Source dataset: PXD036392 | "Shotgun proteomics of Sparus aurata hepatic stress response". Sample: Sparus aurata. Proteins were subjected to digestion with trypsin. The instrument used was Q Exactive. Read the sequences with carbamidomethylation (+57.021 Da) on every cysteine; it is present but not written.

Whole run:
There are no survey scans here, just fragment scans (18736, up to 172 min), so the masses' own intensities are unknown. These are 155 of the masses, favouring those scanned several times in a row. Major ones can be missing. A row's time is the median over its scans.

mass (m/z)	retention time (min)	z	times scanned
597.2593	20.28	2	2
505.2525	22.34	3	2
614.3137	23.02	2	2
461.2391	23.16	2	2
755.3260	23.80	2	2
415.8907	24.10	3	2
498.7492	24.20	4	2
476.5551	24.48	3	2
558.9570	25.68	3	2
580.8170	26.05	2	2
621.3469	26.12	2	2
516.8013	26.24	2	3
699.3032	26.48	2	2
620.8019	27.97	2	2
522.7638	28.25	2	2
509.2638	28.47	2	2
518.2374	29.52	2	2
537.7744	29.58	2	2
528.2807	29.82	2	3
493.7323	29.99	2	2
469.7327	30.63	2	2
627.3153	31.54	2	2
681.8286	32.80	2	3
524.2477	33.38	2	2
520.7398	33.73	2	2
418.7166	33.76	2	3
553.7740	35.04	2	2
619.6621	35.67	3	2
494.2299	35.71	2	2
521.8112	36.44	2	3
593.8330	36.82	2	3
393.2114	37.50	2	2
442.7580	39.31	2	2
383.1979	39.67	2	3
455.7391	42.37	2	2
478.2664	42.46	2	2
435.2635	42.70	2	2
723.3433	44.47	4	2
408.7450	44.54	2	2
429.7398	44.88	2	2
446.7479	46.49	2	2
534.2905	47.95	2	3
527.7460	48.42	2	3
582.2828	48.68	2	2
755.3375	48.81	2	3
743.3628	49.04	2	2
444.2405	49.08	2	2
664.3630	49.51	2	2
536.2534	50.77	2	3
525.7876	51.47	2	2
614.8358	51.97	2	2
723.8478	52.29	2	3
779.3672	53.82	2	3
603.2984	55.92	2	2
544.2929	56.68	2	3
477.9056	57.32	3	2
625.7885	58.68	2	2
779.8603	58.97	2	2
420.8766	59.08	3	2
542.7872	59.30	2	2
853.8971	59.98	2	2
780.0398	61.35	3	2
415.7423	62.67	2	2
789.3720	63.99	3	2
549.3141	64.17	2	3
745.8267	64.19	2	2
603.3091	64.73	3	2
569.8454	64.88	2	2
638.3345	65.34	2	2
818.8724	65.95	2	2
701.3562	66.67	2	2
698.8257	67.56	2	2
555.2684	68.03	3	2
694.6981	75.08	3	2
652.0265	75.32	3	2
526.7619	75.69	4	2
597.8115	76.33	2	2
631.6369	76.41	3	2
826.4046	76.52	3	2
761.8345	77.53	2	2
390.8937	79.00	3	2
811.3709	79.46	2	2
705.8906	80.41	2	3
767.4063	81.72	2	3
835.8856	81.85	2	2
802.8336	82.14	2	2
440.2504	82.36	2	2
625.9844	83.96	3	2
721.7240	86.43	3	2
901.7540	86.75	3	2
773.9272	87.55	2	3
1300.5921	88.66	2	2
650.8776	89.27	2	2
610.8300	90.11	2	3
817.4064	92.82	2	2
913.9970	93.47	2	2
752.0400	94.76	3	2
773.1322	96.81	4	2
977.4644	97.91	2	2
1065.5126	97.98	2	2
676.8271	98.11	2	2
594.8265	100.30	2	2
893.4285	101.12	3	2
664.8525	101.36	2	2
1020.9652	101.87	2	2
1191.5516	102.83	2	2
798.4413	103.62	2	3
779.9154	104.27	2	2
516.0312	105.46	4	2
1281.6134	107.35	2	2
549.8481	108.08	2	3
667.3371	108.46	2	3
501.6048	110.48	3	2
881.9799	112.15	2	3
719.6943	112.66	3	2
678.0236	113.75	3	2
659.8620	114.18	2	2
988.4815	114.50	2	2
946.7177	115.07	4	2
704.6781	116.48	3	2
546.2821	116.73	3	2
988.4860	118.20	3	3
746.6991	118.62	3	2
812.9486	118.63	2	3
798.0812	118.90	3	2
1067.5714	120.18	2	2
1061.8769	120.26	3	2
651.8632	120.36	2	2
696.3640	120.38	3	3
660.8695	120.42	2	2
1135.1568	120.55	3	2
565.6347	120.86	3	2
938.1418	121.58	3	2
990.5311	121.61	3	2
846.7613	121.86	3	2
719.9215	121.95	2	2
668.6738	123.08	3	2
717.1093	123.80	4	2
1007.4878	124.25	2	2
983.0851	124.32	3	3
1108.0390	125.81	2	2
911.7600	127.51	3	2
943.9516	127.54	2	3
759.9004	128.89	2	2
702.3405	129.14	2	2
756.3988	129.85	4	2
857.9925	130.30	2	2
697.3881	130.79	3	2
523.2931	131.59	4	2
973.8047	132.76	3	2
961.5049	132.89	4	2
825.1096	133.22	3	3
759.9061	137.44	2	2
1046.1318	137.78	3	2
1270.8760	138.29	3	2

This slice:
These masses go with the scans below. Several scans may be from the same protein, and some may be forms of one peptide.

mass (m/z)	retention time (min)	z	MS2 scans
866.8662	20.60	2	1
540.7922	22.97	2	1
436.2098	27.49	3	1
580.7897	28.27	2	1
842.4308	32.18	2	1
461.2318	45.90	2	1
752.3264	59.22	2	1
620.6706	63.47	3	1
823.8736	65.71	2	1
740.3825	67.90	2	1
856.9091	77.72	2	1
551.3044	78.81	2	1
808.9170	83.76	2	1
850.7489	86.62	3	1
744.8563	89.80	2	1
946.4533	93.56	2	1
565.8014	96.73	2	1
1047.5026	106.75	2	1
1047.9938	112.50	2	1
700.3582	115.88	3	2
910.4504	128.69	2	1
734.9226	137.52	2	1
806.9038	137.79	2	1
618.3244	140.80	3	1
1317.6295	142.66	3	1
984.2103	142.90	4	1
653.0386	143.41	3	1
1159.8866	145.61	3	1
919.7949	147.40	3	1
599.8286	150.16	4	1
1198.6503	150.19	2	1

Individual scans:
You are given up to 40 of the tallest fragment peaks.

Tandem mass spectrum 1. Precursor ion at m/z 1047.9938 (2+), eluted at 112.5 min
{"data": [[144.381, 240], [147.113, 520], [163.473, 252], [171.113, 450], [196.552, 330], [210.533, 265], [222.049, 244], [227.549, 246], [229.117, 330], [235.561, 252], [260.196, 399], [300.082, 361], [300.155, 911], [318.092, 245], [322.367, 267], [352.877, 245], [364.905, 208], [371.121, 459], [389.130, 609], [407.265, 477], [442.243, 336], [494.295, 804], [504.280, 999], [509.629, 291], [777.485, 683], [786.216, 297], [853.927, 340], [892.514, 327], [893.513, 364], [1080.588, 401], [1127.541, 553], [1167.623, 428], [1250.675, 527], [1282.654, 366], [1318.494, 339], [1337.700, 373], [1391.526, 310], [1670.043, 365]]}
Explained peaks:
- y_1 +K, 147.113
- y_2 +L, 260.196
- y_3 +F, 407.265
- y_4 +S, 494.295
- y_7 +GLI, 777.485
- y_8 +N(deam), 892.514
- y_10 +ST, 1080.588
- y_11 +S, 1167.623
- y_12 +D, 1282.654
- y_16 2+, 853.927
- b_3 +DDS, 318.092
- b_4 +A, 389.130
- b_13, 1318.494
- b_3-H2O, 300.082
- b_4-H2O, 371.121
- int. AV, 171.113
- y_8 13C, 893.513
Rank 1: DDSAVTSHDSSTN(deam)GLISFLK
Chance of being right: 99%
Runners-up: none close

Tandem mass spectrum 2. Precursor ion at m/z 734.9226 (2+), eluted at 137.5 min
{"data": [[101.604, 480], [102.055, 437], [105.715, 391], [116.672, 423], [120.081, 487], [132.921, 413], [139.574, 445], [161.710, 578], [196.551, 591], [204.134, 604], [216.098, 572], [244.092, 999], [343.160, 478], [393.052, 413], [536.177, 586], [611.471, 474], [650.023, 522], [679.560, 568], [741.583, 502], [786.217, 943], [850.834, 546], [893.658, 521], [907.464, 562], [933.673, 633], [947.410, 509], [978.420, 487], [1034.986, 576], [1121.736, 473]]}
Explained peaks:
- y_2 +GK, 204.134
- b_2 +NE, 244.092
- b_3 +V, 343.160
- a_2, 216.098
- immonium E, 102.055
Rank 1: NEVDLQVLQLLGK
Chance of being right: 90%
Runners-up: none close

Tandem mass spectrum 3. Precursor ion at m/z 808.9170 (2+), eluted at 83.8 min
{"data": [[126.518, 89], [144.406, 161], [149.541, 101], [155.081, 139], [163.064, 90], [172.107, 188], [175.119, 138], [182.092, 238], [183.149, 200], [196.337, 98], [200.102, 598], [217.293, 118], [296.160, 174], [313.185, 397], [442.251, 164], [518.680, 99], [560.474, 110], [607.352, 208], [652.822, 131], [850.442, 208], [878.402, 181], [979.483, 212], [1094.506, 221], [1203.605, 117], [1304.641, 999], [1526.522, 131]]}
Explained peaks:
- y_1 +R, 175.119
- y_5, 607.352
- y_7 +NE, 850.442
- y_8 +E, 979.483
- y_9 +D, 1094.506
- y_11 +PL, 1304.641
- y_11 2+, 652.822
- b_2 +QA, 200.102
- b_3 +I, 313.185
- b_2-H2O, 182.092
- b_3-NH3, 296.160
- a_2, 172.107
Rank 1: QAIPLDENEGIYVR
Chance of being right: 99%
Runners-up: none close

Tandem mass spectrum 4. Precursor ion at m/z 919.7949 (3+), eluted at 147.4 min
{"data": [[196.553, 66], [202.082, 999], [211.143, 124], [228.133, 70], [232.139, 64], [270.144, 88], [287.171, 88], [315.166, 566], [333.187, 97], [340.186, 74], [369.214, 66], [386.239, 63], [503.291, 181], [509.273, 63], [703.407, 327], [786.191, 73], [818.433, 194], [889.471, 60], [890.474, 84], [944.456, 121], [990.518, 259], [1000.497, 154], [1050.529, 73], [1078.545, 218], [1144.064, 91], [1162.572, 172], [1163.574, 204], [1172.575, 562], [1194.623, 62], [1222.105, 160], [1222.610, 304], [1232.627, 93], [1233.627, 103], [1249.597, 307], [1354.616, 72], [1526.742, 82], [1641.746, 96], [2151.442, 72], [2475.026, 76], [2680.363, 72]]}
Explained peaks:
- y_2 +GR, 232.139
- y_3 +T, 333.187
- y_5 +GL, 503.291
- y_7 +SL, 703.407
- y_8 +D, 818.433
- y_9 +A, 889.471
- y_10 +T, 990.518
- y_12 +GD, 1162.572
- y_13 +S, 1249.597
- y_19 2+, 1000.497
- y_21 2+ +GV, 1078.545
- y_22 2+ +M, 1144.064
- y_23 2+ +G, 1172.575
- y_24 2+ +V, 1222.105
- b_2 +SN, 202.082
- b_3 +L, 315.166
- b_12, 1232.627
- y_23-H2O 2+, 1163.574
- a_3, 287.171
- int. IP, 211.143
- int. NL, 228.133
- y_24 2+ 13C, 1222.610
- b_12 13C, 1233.627
Rank 1: SNLVGMGVIPLEYLSGDTADSLGLTGR, carrying a sodium ion in place of a proton (+21.982 Da) at an undetermined site
Chance of being right: 90%
Runners-up: none close

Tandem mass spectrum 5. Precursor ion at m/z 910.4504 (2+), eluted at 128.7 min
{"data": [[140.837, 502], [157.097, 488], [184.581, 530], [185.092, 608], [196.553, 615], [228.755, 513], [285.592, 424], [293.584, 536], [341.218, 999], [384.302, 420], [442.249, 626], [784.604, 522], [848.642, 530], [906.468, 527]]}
Explained peaks:
- y_3 +PPK, 341.218
- b_2 +SP, 185.092
- a_2, 157.097
Rank 1: SPPFFDGLTM(ox)QLEPPK
Chance of being right: 60%
Runners-up: none close

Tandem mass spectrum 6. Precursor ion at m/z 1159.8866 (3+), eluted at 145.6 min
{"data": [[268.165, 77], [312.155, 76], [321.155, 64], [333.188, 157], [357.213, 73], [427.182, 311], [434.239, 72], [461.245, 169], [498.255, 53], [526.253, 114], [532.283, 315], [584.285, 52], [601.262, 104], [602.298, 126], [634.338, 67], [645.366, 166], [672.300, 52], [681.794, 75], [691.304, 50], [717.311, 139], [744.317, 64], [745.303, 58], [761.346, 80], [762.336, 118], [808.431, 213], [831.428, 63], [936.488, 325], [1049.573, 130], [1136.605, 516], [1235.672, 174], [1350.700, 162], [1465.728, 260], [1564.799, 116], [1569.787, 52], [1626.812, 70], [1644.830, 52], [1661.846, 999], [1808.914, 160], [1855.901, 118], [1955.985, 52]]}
Explained peaks:
- y_3 +TGR, 333.188
- y_4 +Q, 461.245
- y_5 +A, 532.283
- y_6 +L, 645.366
- y_7 +Y, 808.431
- y_8 +Q, 936.488
- y_9 +I, 1049.573
- y_10 +S, 1136.605
- y_11 +V, 1235.672
- y_12 +D, 1350.700
- y_13 +D, 1465.728
- y_14 +V, 1564.799
- y_15 +P, 1661.846
- y_15 2+, 831.428
- y_16 +F, 1808.914
- y_17 +F, 1955.985
- b_4, 357.213
- b_6 +NM, 602.298
- y_15-NH3, 1644.830
- b_3-H2O, 268.165
- b_6-H2O, 584.285
- b_7-H2O, 744.317
- b_7-NH3, 745.303
- int. PVD, 312.155
- int. PVDD, 427.182
- int. PVDDV, 526.253
Rank 1: ATIANMCPEYGATAAFFPVDDVSIQYLAQTGR
Chance of being right: 99%
Runners-up: none close

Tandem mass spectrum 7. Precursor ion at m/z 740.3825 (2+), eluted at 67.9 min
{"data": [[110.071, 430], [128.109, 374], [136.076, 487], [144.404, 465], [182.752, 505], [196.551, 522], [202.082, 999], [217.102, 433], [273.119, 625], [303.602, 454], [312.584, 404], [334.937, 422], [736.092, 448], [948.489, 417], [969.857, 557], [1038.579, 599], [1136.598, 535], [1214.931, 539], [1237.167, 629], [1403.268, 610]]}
Explained peaks:
- y_9, 1136.598
- b_2 +SN, 202.082
- b_3 +A, 273.119
- immonium H, 110.071
- immonium Y, 136.076
Rank 1: SNAAAYLQHLTYK
Chance of being right: 90%
Runners-up: none close

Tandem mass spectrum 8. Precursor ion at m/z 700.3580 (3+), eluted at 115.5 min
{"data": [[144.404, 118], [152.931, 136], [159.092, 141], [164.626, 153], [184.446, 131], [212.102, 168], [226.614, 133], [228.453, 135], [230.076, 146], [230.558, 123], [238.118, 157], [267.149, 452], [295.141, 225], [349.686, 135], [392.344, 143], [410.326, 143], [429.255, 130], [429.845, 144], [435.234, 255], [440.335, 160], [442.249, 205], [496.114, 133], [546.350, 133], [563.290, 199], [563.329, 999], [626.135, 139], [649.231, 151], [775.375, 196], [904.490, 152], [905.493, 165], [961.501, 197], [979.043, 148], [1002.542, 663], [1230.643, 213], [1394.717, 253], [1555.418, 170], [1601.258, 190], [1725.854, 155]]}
Explained peaks:
- y_4, 563.329
- y_7 +LND, 905.493
- y_8 +P, 1002.542
- y_10 +DL, 1230.643
- b_2 +FF, 295.141
- y_6-NH3, 775.375
- a_2, 267.149
- int. GPG, 212.102
Rank 1: FFGPGTVYDLPLNDPYRK
Chance of being right: 90%
Runners-up: none close

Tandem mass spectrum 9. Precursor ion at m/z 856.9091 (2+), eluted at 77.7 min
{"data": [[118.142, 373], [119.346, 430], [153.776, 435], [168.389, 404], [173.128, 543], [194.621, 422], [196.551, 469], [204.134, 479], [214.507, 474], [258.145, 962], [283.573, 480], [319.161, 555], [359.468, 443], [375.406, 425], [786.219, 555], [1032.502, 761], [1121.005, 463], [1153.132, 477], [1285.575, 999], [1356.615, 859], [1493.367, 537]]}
Explained peaks:
- y_2 +GK, 204.134
- y_3 +D, 319.161
- y_12, 1285.575
- y_13 +A, 1356.615
- b_3 +SLG, 258.145
- b_11, 1032.502
- a_2, 173.128
Rank 1: SLGVAAEGLPDQYADGK with a sodium ion in place of a proton (+21.982 Da); the site is not settled
Chance of being right: 40%
Runners-up: none close

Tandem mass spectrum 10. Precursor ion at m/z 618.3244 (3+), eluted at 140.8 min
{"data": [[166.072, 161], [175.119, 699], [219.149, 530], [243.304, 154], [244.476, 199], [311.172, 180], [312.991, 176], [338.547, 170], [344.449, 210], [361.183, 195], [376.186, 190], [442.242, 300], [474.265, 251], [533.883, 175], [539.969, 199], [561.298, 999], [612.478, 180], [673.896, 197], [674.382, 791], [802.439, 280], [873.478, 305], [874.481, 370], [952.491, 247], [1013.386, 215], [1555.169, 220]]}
Explained peaks:
- y_1 +R, 175.119
- y_3 +AD, 361.183
- y_4 +I, 474.265
- y_5 +S, 561.298
- y_6 +L, 674.382
- y_7 +Q, 802.439
- y_8 +A, 873.478
- b_3 +FVE, 376.186
- a_2, 219.149
- int. GPGV, 311.172
Rank 1: FVEFFGPGVAQLSIADR
Chance of being right: 99%
Runners-up: none close

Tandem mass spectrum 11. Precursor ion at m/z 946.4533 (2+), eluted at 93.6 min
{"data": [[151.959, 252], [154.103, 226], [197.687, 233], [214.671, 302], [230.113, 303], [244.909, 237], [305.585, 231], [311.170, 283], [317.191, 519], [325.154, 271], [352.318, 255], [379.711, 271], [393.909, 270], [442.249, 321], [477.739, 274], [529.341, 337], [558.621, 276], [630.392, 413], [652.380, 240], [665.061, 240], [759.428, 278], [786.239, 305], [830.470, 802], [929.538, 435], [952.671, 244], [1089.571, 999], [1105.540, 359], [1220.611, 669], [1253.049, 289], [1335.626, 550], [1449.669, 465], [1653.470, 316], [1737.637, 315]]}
Explained peaks:
- y_3 +AAR, 317.191
- y_5 +LV, 529.341
- y_6 +T, 630.392
- y_7 +E, 759.428
- y_8 +A, 830.470
- y_9 +V, 929.538
- y_10 +C, 1089.571
- y_11 +M, 1220.611
- y_12 +D, 1335.626
- y_13 +N, 1449.669
- b_3-H2O, 311.170
- int. TQ, 230.113
Rank 1: VTQNNDMCVAETLVAAR
Chance of being right: 99%
Runners-up: none close

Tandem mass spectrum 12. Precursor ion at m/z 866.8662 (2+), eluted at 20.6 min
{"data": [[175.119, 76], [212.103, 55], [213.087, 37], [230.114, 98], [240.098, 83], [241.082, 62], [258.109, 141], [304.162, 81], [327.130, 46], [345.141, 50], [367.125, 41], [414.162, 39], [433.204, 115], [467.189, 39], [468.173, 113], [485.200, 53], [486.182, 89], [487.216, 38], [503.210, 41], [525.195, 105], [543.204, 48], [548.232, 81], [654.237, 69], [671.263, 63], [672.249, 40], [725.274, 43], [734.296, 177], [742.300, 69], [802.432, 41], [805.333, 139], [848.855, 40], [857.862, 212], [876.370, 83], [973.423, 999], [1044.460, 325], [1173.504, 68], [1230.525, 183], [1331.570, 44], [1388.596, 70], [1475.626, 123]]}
Explained peaks:
- y_1 +R, 175.119
- y_2 +E, 304.162
- y_3 +E, 433.204
- y_4 +D, 548.232
- y_6 +GE, 734.296
- y_7 +A, 805.333
- y_8 +A, 876.370
- y_9 +P, 973.423
- y_9 2+, 487.216
- y_10 +A, 1044.460
- y_11 +E, 1173.504
- y_12 +G, 1230.525
- y_13 +T, 1331.570
- y_14 +G, 1388.596
- y_15 +S, 1475.626
- b_2 +QE, 258.109
- b_3 +S, 345.141
- b_5 +GT, 503.210
- b_2-H2O, 240.098
- b_2-NH3, 241.082
- b_3-H2O, 327.130
- b_5-H2O, 485.200
- b_5-NH3, 486.182
- b_6-NH3, 543.204
- b_7-H2O, 671.263
- b_7-NH3, 672.249
- b_8-H2O, 742.300
- a_2, 230.114
- precursor-H2O 2+, 857.862
Rank 1: QESGTGEAPAAGEDEER
Chance of being right: 99%
Runners-up: none close

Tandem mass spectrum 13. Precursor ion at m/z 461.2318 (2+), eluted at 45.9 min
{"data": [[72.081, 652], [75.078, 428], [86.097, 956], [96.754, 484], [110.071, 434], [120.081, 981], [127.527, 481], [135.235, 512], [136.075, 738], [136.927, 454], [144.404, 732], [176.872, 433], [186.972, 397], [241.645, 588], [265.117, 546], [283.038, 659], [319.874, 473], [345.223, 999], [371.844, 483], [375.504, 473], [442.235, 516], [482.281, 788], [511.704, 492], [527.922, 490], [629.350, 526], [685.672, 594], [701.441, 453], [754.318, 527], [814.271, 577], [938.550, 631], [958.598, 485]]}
Explained peaks:
- y_3 +LGR, 345.223
- y_4 +H, 482.281
- y_4 2+, 241.645
- y_5 +F, 629.350
- a_2, 265.117
- immonium L/I, 86.097
- immonium H, 110.071
- immonium F, 120.081
- immonium Y, 136.075
Rank 1: EYFHLGR
Chance of being right: 95%
Runners-up: none close

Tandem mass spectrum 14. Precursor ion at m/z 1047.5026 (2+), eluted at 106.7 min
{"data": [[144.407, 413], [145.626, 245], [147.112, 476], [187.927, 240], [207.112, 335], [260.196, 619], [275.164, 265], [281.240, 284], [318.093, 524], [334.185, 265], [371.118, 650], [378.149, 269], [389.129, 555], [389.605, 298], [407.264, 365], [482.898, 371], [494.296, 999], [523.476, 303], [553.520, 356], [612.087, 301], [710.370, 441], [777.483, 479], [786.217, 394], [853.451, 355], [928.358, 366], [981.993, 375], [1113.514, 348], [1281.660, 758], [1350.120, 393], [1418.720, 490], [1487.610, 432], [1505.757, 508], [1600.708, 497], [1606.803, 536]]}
Relative to scan 1, this peptide measures about 0.98 Da lighter. Recurring here: that scan's b_3, b_4, y_1, y_2, y_3, y_4 and y_7. Shifted by that mass: scan 1's y_12 to 1281.660.
Explained peaks:
- y_1 +K, 147.112
- y_2 +L, 260.196
- y_3 +F, 407.264
- y_4 +S, 494.296
- y_7 +GLI, 777.483
- y_12, 1281.660
- y_13 +H, 1418.720
- y_14 +S, 1505.757
- y_15 +T, 1606.803
- b_3 +DDS, 318.093
- b_4 +A, 389.129
- b_9, 928.358
- b_15, 1487.610
- b_16 +I, 1600.708
- b_4-H2O, 371.118
Rank 1: DDSAVTSHDSSTNGLISFLK
Chance of being right: 99%
Runners-up: none close

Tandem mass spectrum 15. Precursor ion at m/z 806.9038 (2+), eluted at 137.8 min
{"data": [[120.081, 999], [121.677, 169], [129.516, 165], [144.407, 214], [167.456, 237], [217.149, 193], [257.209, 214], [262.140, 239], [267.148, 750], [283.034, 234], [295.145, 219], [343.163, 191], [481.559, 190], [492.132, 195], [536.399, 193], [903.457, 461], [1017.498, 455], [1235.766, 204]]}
Explained peaks:
- y_2 +DK, 262.140
- y_7, 903.457
- y_8 +N, 1017.498
- b_2 +FF, 295.145
- a_2, 267.148
- int. QDV, 343.163
- immonium F, 120.081
Rank 1: FFTSINWQDVIDK
Chance of being right: 90%
Runners-up: none close

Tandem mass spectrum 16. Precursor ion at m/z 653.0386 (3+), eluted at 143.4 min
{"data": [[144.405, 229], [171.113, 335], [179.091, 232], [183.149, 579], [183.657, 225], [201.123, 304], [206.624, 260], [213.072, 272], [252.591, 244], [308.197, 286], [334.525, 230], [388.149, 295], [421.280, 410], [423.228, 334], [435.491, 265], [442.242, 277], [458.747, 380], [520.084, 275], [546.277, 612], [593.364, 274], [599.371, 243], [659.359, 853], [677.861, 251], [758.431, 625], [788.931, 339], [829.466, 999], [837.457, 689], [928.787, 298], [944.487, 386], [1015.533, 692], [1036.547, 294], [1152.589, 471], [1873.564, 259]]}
Explained peaks:
- y_4, 546.277
- y_5 +L, 659.359
- y_6 +V, 758.431
- y_7 +A, 829.466
- y_8 +D, 944.487
- y_9 +A, 1015.533
- y_10 +H, 1152.589
- y_14 2+, 788.931
- y_15 2+ +P, 837.457
- b_2 +LG, 171.113
- int. LPP, 308.197
- int. LPPI, 421.280
Rank 1: LGLPPILTHADAVLANWR
Chance of being right: 99%
Runners-up: none close

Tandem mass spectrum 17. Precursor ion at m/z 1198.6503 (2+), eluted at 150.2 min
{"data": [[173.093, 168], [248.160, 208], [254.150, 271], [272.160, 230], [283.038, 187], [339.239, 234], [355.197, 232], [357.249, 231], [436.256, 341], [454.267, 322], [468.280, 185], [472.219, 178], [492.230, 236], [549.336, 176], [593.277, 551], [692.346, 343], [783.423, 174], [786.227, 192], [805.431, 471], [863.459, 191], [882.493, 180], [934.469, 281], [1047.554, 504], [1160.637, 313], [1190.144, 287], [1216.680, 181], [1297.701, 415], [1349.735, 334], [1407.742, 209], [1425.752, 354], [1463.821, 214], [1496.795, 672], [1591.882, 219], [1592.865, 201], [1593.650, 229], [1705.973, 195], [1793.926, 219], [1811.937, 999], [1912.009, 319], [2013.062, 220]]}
Explained peaks:
- y_2 +TK, 248.160
- y_4 +DE, 492.230
- y_5 +T, 593.277
- y_6 +V, 692.346
- y_7 +L, 805.431
- y_8 +E, 934.469
- y_9 +L, 1047.554
- y_10 +I, 1160.637
- y_11 +H, 1297.701
- y_12 +Q, 1425.752
- y_13 +A, 1496.795
- y_16 +SEV, 1811.937
- b_3 +LGT, 272.160
- b_13, 1349.735
- b_15 +LE, 1591.882
- y_12-H2O, 1407.742
- y_16-H2O, 1793.926
- b_3-H2O, 254.150
- b_5-H2O, 468.280
- b_8-H2O, 783.423
- b_9-H2O, 882.493
- precursor-NH3 2+, 1190.144
Rank 1: LGTITVSEVAQHILELVTDETK
Chance of being right: 99%
Runners-up: none close

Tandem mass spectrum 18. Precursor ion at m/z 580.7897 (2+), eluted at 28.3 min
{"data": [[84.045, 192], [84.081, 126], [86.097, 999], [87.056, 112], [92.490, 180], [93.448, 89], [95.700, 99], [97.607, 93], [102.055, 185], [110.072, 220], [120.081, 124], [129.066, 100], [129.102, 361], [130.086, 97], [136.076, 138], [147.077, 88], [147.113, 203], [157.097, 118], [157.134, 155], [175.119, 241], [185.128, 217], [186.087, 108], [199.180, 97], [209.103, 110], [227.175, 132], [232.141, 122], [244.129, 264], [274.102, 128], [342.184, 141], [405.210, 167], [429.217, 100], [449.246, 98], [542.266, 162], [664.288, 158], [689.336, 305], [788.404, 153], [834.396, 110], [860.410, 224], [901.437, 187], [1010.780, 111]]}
Explained peaks:
- y_1 +R, 175.119
- y_3 +TE, 405.210
- y_4 +H, 542.266
- y_5 +F, 689.336
- y_6 +V, 788.404
- b_2 +VG, 157.097
- b_8 2+, 429.217
- a_2, 129.102
- int. GES, 274.102
- immonium E-H2O, 84.045
- immonium E, 102.055
- immonium H, 110.072
- immonium F, 120.081
Rank 1: VGESVFHTER
Chance of being right: 99%
Runners-up: none close

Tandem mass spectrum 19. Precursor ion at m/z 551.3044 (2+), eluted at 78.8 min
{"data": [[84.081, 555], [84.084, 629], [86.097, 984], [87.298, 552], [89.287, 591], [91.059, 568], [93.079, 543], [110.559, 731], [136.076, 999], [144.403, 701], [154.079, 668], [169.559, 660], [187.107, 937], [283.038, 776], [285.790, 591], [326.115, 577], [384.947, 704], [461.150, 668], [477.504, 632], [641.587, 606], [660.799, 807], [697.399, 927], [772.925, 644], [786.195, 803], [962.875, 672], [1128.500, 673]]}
Explained peaks: no ion series assigned
Rank 1: unidentified

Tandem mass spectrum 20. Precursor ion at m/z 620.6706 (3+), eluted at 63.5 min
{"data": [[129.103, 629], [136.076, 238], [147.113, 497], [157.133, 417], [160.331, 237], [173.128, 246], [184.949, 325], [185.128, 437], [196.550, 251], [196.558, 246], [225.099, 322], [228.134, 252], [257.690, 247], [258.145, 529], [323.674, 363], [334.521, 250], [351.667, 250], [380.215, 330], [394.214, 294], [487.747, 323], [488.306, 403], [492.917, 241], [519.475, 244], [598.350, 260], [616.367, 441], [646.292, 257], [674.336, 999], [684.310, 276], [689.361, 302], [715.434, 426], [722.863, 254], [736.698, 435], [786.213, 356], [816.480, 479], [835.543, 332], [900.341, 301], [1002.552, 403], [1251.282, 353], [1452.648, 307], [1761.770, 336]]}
Explained peaks:
- y_1 +K, 147.113
- y_4 +LVE, 488.306
- y_5 +Q, 616.367
- y_6 +V, 715.434
- y_7 +T, 816.480
- y_9 +DA, 1002.552
- b_2 +LA, 185.128
- b_6, 674.336
- b_7 2+ +L, 394.214
- y_1-H2O, 129.103
- y_2-H2O, 258.145
- y_5-H2O, 598.350
- a_2, 157.133
Rank 1: LAQHSHLADATVQLVEK
Chance of being right: 99%
Runners-up: none close

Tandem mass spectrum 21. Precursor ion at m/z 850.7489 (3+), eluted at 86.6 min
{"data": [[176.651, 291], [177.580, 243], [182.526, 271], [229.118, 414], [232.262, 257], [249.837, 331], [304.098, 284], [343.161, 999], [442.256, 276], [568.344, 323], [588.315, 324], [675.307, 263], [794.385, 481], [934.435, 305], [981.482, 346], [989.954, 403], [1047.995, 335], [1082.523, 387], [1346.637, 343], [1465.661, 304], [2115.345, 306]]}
Explained peaks:
- y_6, 794.385
- y_16 2+, 934.435
- y_18 2+ +VQ, 1047.995
- b_2 +ID, 229.118
- b_3 +N, 343.161
- y_12-NH3, 1465.661
- y_17-NH3 2+, 989.954
Rank 1: IDNIVQVN(deam)GNHYTSSIYQEAQR
Chance of being right: 30%
Runners-up: IDNIVQVNGN(deam)HYTSSIYQEAQR (5%)
Positional isomers that this scan does not fully resolve.

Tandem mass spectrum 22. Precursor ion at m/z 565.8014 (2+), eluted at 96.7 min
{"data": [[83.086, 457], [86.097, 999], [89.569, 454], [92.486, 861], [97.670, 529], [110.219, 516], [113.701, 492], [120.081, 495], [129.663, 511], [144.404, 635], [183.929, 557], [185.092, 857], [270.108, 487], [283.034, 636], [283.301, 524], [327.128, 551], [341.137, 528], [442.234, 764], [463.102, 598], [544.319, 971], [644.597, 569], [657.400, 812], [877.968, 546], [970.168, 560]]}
Explained peaks:
- y_4, 544.319
- y_5 +L, 657.400
- b_3 +DPG, 270.108
- b_4 +G, 327.128
- a_2, 185.092
- immonium L/I, 86.097
- immonium F, 120.081
Rank 1: DPGGFLQQLR
Chance of being right: 90%
Runners-up: none close

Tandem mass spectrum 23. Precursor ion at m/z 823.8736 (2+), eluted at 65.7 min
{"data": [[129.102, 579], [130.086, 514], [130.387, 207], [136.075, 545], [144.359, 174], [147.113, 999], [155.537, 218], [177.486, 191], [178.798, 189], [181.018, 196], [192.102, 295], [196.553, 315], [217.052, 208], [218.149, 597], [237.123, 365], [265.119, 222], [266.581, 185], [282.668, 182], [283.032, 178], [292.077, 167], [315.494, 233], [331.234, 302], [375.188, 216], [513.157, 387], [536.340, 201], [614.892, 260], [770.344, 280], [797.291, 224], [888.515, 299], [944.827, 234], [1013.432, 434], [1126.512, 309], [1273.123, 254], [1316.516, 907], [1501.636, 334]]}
Explained peaks:
- y_1 +K, 147.113
- y_2 +A, 218.149
- y_3 +L, 331.234
- y_7, 770.344
- y_9 +NE, 1013.432
- y_10 +I, 1126.512
- b_2 +YT, 265.119
- b_12, 1316.516
- y_1-H2O, 129.102
- y_1-NH3, 130.086
- a_2, 237.123
- immonium Y, 136.075
Rank 1: YTGAQINEAACDLAK with a sodium ion in place of a proton (+21.982 Da) (unlocalised)
Chance of being right: 90%
Runners-up: none close

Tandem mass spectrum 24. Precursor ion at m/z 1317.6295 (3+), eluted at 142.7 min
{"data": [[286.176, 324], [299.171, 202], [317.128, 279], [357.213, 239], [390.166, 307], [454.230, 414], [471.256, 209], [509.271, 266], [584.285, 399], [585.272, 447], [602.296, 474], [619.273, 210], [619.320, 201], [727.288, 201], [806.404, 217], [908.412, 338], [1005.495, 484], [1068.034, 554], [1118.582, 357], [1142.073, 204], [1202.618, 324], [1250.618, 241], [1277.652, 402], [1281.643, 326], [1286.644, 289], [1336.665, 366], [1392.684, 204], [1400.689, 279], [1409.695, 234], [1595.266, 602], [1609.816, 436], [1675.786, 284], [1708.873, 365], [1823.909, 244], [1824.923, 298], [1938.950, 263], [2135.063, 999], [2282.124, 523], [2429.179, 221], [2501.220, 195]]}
Relative to scan 6, the neutral mass is about 473.23 Da heavier. The peaks in common include scan 6's b_4 and b_6. Moved by the same mass: scan 6's y_3 to 806.404 (y_7 here), y_5 to 1005.495 (y_9 here), y_6 to 1118.582 (y_10 here), y_7 to 1281.643 (y_11 here), y_8 to 1409.695 (y_12 here).
Explained peaks:
- y_7, 806.404
- y_9 +AQ, 1005.495
- y_10 +L, 1118.582
- y_11 +Y, 1281.643
- y_12 +Q, 1409.695
- y_14 +SI, 1609.816
- y_15 +V, 1708.873
- y_16 +D, 1823.909
- y_17 +D, 1938.950
- y_19 +PV, 2135.063
- y_19 2+, 1068.034
- y_20 +F, 2282.124
- y_21 +F, 2429.179
- y_22 2+ +A, 1250.618
- y_24 2+ +TA, 1336.665
- y_26 2+ +GA, 1400.689
- y_29 2+ +PEY, 1595.266
- b_3 +ATI, 286.176
- b_4 +A, 357.213
- b_5 +N, 471.256
- b_6 +M, 602.296
- y_12-NH3, 1392.684
- b_5-NH3, 454.230
- b_6-H2O, 584.285
- b_6-NH3, 585.272
- int. IAN, 299.171
- int. ANM, 317.128
- int. PEY, 390.166
- int. PEYGAT, 619.273
- y_16 13C, 1824.923
Rank 1: ATIANMCPEYGATAAFFPVDDVSIQYLAQTGRDTEK
Chance of being right: 99%
Runners-up: none close

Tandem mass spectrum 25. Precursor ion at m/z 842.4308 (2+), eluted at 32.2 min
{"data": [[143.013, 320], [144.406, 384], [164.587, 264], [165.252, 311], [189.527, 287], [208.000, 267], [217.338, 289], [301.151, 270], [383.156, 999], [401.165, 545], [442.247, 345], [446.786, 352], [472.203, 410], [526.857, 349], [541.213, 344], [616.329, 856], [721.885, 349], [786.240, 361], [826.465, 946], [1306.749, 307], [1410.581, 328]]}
Explained peaks:
- y_6, 616.329
- y_8 +PL, 826.465
- b_4, 401.165
- b_5 +A, 472.203
- b_4-H2O, 383.156
Rank 1: (ac)-AETGAGGSGKPLPTAAEK
Chance of being right: 60%
Runners-up: none close

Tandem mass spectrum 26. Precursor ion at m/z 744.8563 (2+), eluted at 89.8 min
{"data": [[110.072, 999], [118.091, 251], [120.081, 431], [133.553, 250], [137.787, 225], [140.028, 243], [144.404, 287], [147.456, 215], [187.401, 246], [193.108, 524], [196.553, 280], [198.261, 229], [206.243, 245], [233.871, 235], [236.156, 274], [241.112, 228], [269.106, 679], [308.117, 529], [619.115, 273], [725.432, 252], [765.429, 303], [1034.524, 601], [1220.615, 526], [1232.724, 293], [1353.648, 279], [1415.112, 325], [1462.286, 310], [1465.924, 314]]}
Explained peaks:
- y_7, 765.429
- y_10 +PGD, 1034.524
- y_11 +W, 1220.615
- b_2 +HM, 269.106
- a_2, 241.112
- immonium H, 110.072
Rank 1: HMWPGDLSAVYGR
Chance of being right: 90%
Runners-up: none close

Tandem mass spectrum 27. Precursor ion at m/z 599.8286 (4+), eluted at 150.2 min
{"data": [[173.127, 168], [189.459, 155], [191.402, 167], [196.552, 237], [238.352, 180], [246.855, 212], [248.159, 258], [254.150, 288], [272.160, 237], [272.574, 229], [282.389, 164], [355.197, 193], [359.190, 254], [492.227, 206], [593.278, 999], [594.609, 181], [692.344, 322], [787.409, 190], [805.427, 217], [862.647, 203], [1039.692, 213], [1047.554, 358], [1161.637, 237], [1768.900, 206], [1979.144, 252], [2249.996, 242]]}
The same neutral mass as scan 17, at another charge and at about the same time. Recurring here: that scan's b_3, y_2, y_4, y_5, y_6, y_7 and y_9.
Explained peaks:
- y_2 +TK, 248.159
- y_4 +DE, 492.227
- y_5 +T, 593.278
- y_6 +V, 692.344
- y_7 +L, 805.427
- y_9 +LE, 1047.554
- b_3 +LGT, 272.160
- y_3-H2O, 359.190
- y_7-H2O, 787.409
- b_3-H2O, 254.150
Rank 1: LGTITVSEVAQHILELVTDETK
Chance of being right: 90%
Runners-up: none close

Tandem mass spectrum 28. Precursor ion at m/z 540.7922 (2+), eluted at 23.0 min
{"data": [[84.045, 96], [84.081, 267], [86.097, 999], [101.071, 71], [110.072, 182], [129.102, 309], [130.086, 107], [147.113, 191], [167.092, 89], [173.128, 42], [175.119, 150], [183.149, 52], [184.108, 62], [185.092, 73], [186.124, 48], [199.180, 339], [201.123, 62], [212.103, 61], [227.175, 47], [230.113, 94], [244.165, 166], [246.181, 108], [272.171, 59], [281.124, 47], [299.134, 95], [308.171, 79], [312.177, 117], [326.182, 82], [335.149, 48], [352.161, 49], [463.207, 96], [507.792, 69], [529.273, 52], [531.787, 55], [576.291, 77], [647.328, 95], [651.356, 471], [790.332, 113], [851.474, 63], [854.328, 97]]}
Explained peaks:
- y_1 +R, 175.119
- y_2 +H, 312.177
- y_5 +PIE, 651.356
- y_5 2+, 326.182
- y_7 +SI, 851.474
- b_2 +QT, 230.113
- b_2-H2O, 212.103
- b_3-H2O, 299.134
- a_1, 101.071
- precursor-H2O 2+, 531.787
- int. SI-CO, 173.128
- int. SI, 201.123
- immonium E-H2O, 84.045
- immonium L/I, 86.097
- immonium H, 110.072
Rank 1: QTSIPIEHR
Chance of being right: 98%
Runners-up: none close

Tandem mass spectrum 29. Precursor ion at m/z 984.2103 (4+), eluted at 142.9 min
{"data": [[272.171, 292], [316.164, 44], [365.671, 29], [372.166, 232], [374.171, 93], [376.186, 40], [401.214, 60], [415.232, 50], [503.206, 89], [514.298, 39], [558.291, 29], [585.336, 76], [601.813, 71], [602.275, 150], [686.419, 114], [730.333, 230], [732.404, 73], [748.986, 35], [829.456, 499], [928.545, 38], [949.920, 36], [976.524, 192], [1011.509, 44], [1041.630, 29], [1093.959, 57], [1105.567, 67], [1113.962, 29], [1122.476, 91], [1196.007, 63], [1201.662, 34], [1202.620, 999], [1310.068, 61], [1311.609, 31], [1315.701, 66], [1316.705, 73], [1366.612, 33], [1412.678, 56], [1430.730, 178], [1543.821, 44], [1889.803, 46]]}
Explained peaks:
- y_2 +PR, 272.171
- y_3 +E, 401.214
- y_4 +L, 514.298
- y_5 +A, 585.336
- y_6 +F, 732.404
- y_7 +P, 829.456
- y_7 2+, 415.232
- y_8 +F, 976.524
- y_9 +E, 1105.567
- y_10 +P, 1202.620
- y_10 2+, 601.813
- y_11 +L, 1315.701
- y_12 +D, 1430.730
- y_13 +I, 1543.821
- b_3 +AHY, 372.166
- b_4 +M, 503.206
- b_5 +V, 602.275
- b_6 +Q, 730.333
- b_6 2+, 365.671
- b_9 +PLA, 1011.509
- b_12 +YHT, 1412.678
- b_16 2+, 949.920
- b_18 2+ +CQ, 1093.959
- b_19 2+ +G, 1122.476
- b_20 2+ +F, 1196.007
- b_22 2+ +ID, 1310.068
- b_23 2+ +L, 1366.612
- b_19-NH3 2+, 1113.962
- int. PFA, 316.164
- int. PEF, 374.171
- int. FID, 376.186
- int. PFALE, 558.291
- y_11 13C, 1316.705
Rank 1: AHYMVQPLAYHTPDCNCQGFIDLPEFPFALEPR
Chance of being right: 99%
Runners-up: none close
Likely also present: VSGWGNTM(ox)SSVSGDQLQCLEIPILSTR [z=3] - y_6 686.419, y_8 928.545, y_9 1041.630, y_10 1201.662

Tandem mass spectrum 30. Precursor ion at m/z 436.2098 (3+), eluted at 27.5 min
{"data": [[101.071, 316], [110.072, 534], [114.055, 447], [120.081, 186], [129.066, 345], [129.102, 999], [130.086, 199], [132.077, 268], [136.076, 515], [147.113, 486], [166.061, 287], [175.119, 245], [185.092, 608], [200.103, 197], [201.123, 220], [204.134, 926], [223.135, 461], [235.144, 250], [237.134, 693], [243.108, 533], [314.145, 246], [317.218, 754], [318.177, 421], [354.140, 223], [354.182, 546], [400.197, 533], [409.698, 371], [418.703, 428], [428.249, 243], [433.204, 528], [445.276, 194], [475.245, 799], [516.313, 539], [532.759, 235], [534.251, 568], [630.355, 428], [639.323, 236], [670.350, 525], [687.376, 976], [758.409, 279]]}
Explained peaks:
- y_1 +R, 175.119
- y_3 2+ +RN, 223.135
- y_5 2+ +FD, 354.182
- y_6 2+ +E, 418.703
- y_7 2+ +L, 475.245
- y_8 2+ +D, 532.759
- b_2 +NQ, 243.108
- y_6-H2O 2+, 409.698
- immonium Q, 101.071
- immonium F, 120.081
Rank 1: NQDLEFDRNR
Chance of being right: 99%
Runners-up: none close

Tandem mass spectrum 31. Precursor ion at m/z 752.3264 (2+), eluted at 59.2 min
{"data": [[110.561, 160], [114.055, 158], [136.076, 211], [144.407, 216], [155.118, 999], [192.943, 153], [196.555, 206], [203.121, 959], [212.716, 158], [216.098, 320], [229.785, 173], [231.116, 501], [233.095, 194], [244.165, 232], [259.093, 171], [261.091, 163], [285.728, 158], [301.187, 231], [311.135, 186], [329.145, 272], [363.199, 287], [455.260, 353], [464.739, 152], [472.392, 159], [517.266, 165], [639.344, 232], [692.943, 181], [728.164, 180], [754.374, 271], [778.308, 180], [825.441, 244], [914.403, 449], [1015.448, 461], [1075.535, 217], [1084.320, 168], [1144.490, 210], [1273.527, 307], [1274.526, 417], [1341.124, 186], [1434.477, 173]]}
Explained peaks:
- y_3 +STR, 363.199
- y_5 +YL, 639.344
- y_6 +D, 754.374
- y_7 +C, 914.403
- y_8 +T, 1015.448
- y_9 +E, 1144.490
- y_10 +E, 1273.527
- b_2 +VM, 231.116
- a_2, 203.121
- immonium Y, 136.076
- y_10 13C, 1274.526
Rank 1: VMEETCDYLSTR
Chance of being right: 99%
Runners-up: none close

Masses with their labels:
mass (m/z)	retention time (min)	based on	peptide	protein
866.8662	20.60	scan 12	QESGTGEAPAAGEDEER	DENR
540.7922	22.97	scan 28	QTSIPIEHR	a variant or close relative of Sulfotransferase (A0A671VKQ3)
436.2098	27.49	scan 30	NQDLEFDRNR	ACO1
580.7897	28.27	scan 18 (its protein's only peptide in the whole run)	VGESVFHTER	NDUFA13 (rests on one peptide)
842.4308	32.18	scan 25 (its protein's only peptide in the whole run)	(ac)-AETGAGGSGKPLPTAAEK (uncertain)	Cytochrome c oxidase assembly factor 3 (A0A671X0Y7), if the peptide is right (rests on one peptide)
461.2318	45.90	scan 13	EYFHLGR	Alpha-amylase (A0A671YDE8)
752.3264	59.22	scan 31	VMEETCDYLSTR	ARG1
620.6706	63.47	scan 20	LAQHSHLADATVQLVEK	15-hydroxyprostaglandin dehydrogenase [NAD(+)] (A0A671YDM0)
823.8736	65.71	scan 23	YTGAQINEAACDLAK with a sodium ion in place of a proton (+21.982 Da) (unlocalised)	BHMT
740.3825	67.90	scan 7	SNAAAYLQHLTYK	CTNND1
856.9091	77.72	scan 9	SLGVAAEGLPDQYADGK plus a sodium ion in place of a proton (+21.982 Da), site not determined (only a guess)	GNMT, if the peptide is right
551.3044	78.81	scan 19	unlabelled	-
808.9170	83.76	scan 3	QAIPLDENEGIYVR	MVP
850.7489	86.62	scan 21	IDNIVQVN(deam)GNHYTSSIYQEAQR (only a guess)	Zgc:171452 (A0A671YRD9), if the peptide is right
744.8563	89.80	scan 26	HMWPGDLSAVYGR	Alpha-amylase (A0A671YDE8)
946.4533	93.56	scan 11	VTQNNDMCVAETLVAAR	Selenoprotein J (A0A671UJ02)
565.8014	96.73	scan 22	DPGGFLQQLR	PHB2
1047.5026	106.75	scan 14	DDSAVTSHDSSTNGLISFLK	GPI
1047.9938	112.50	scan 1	DDSAVTSHDSSTN(deam)GLISFLK	GPI
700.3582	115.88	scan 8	FFGPGTVYDLPLNDPYRK	Selenoprotein J (A0A671UJ02)
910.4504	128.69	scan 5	SPPFFDGLTM(ox)QLEPPK (uncertain)	ACO1, if the peptide is right
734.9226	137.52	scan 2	NEVDLQVLQLLGK	QARS1
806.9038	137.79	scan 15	FFTSINWQDVIDK	AKT2
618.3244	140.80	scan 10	FVEFFGPGVAQLSIADR	ACO1
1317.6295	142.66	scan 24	ATIANMCPEYGATAAFFPVDDVSIQYLAQTGRDTEK	ACO1
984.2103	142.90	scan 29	AHYMVQPLAYHTPDCNCQGFIDLPEFPFALEPR	BHMT
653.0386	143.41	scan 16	LGLPPILTHADAVLANWR	ido1
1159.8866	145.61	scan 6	ATIANMCPEYGATAAFFPVDDVSIQYLAQTGR	ACO1
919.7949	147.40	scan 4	SNLVGMGVIPLEYLSGDTADSLGLTGR with a sodium ion in place of a proton (+21.982 Da) (unlocalised)	ACO1
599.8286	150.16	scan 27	LGTITVSEVAQHILELVTDETK	15-hydroxyprostaglandin dehydrogenase [NAD(+)] (A0A671YDM0)
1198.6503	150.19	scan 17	LGTITVSEVAQHILELVTDETK	15-hydroxyprostaglandin dehydrogenase [NAD(+)] (A0A671YDM0)

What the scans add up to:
- Scans 4, 6, 10, 24 and 30: 5 peptides of Cytoplasmic aconitate hydratase (ACO1, A0A671UBD4). These scans cover residues 155-164, 290-342 and 819-845 of its 903 residues. Scan 5 may belong here too.
- Scans 8 and 11: 2 peptides of Selenoprotein J (A0A671UJ02). These scans cover residues 121-138 and 208-224 of its 287 residues.
- Scans 13 and 26: 2 peptides of Alpha-amylase (LOC115571918, A0A671YDE8). These scans cover residues 238-250 and 283-289 of its 534 residues.
- Scans 17, 20 and 27: 2 peptides of 15-hydroxyprostaglandin dehydrogenase [NAD(+)] (zgc:56585, A0A671YDM0). These scans cover residues 259-297 of its 318 residues.
- Scans 23 and 29: 2 peptides of Betaine homocysteine methyltransferase (BHMT, Q1KMD2). These scans cover residues 87-101 and 235-267 of its 401 residues.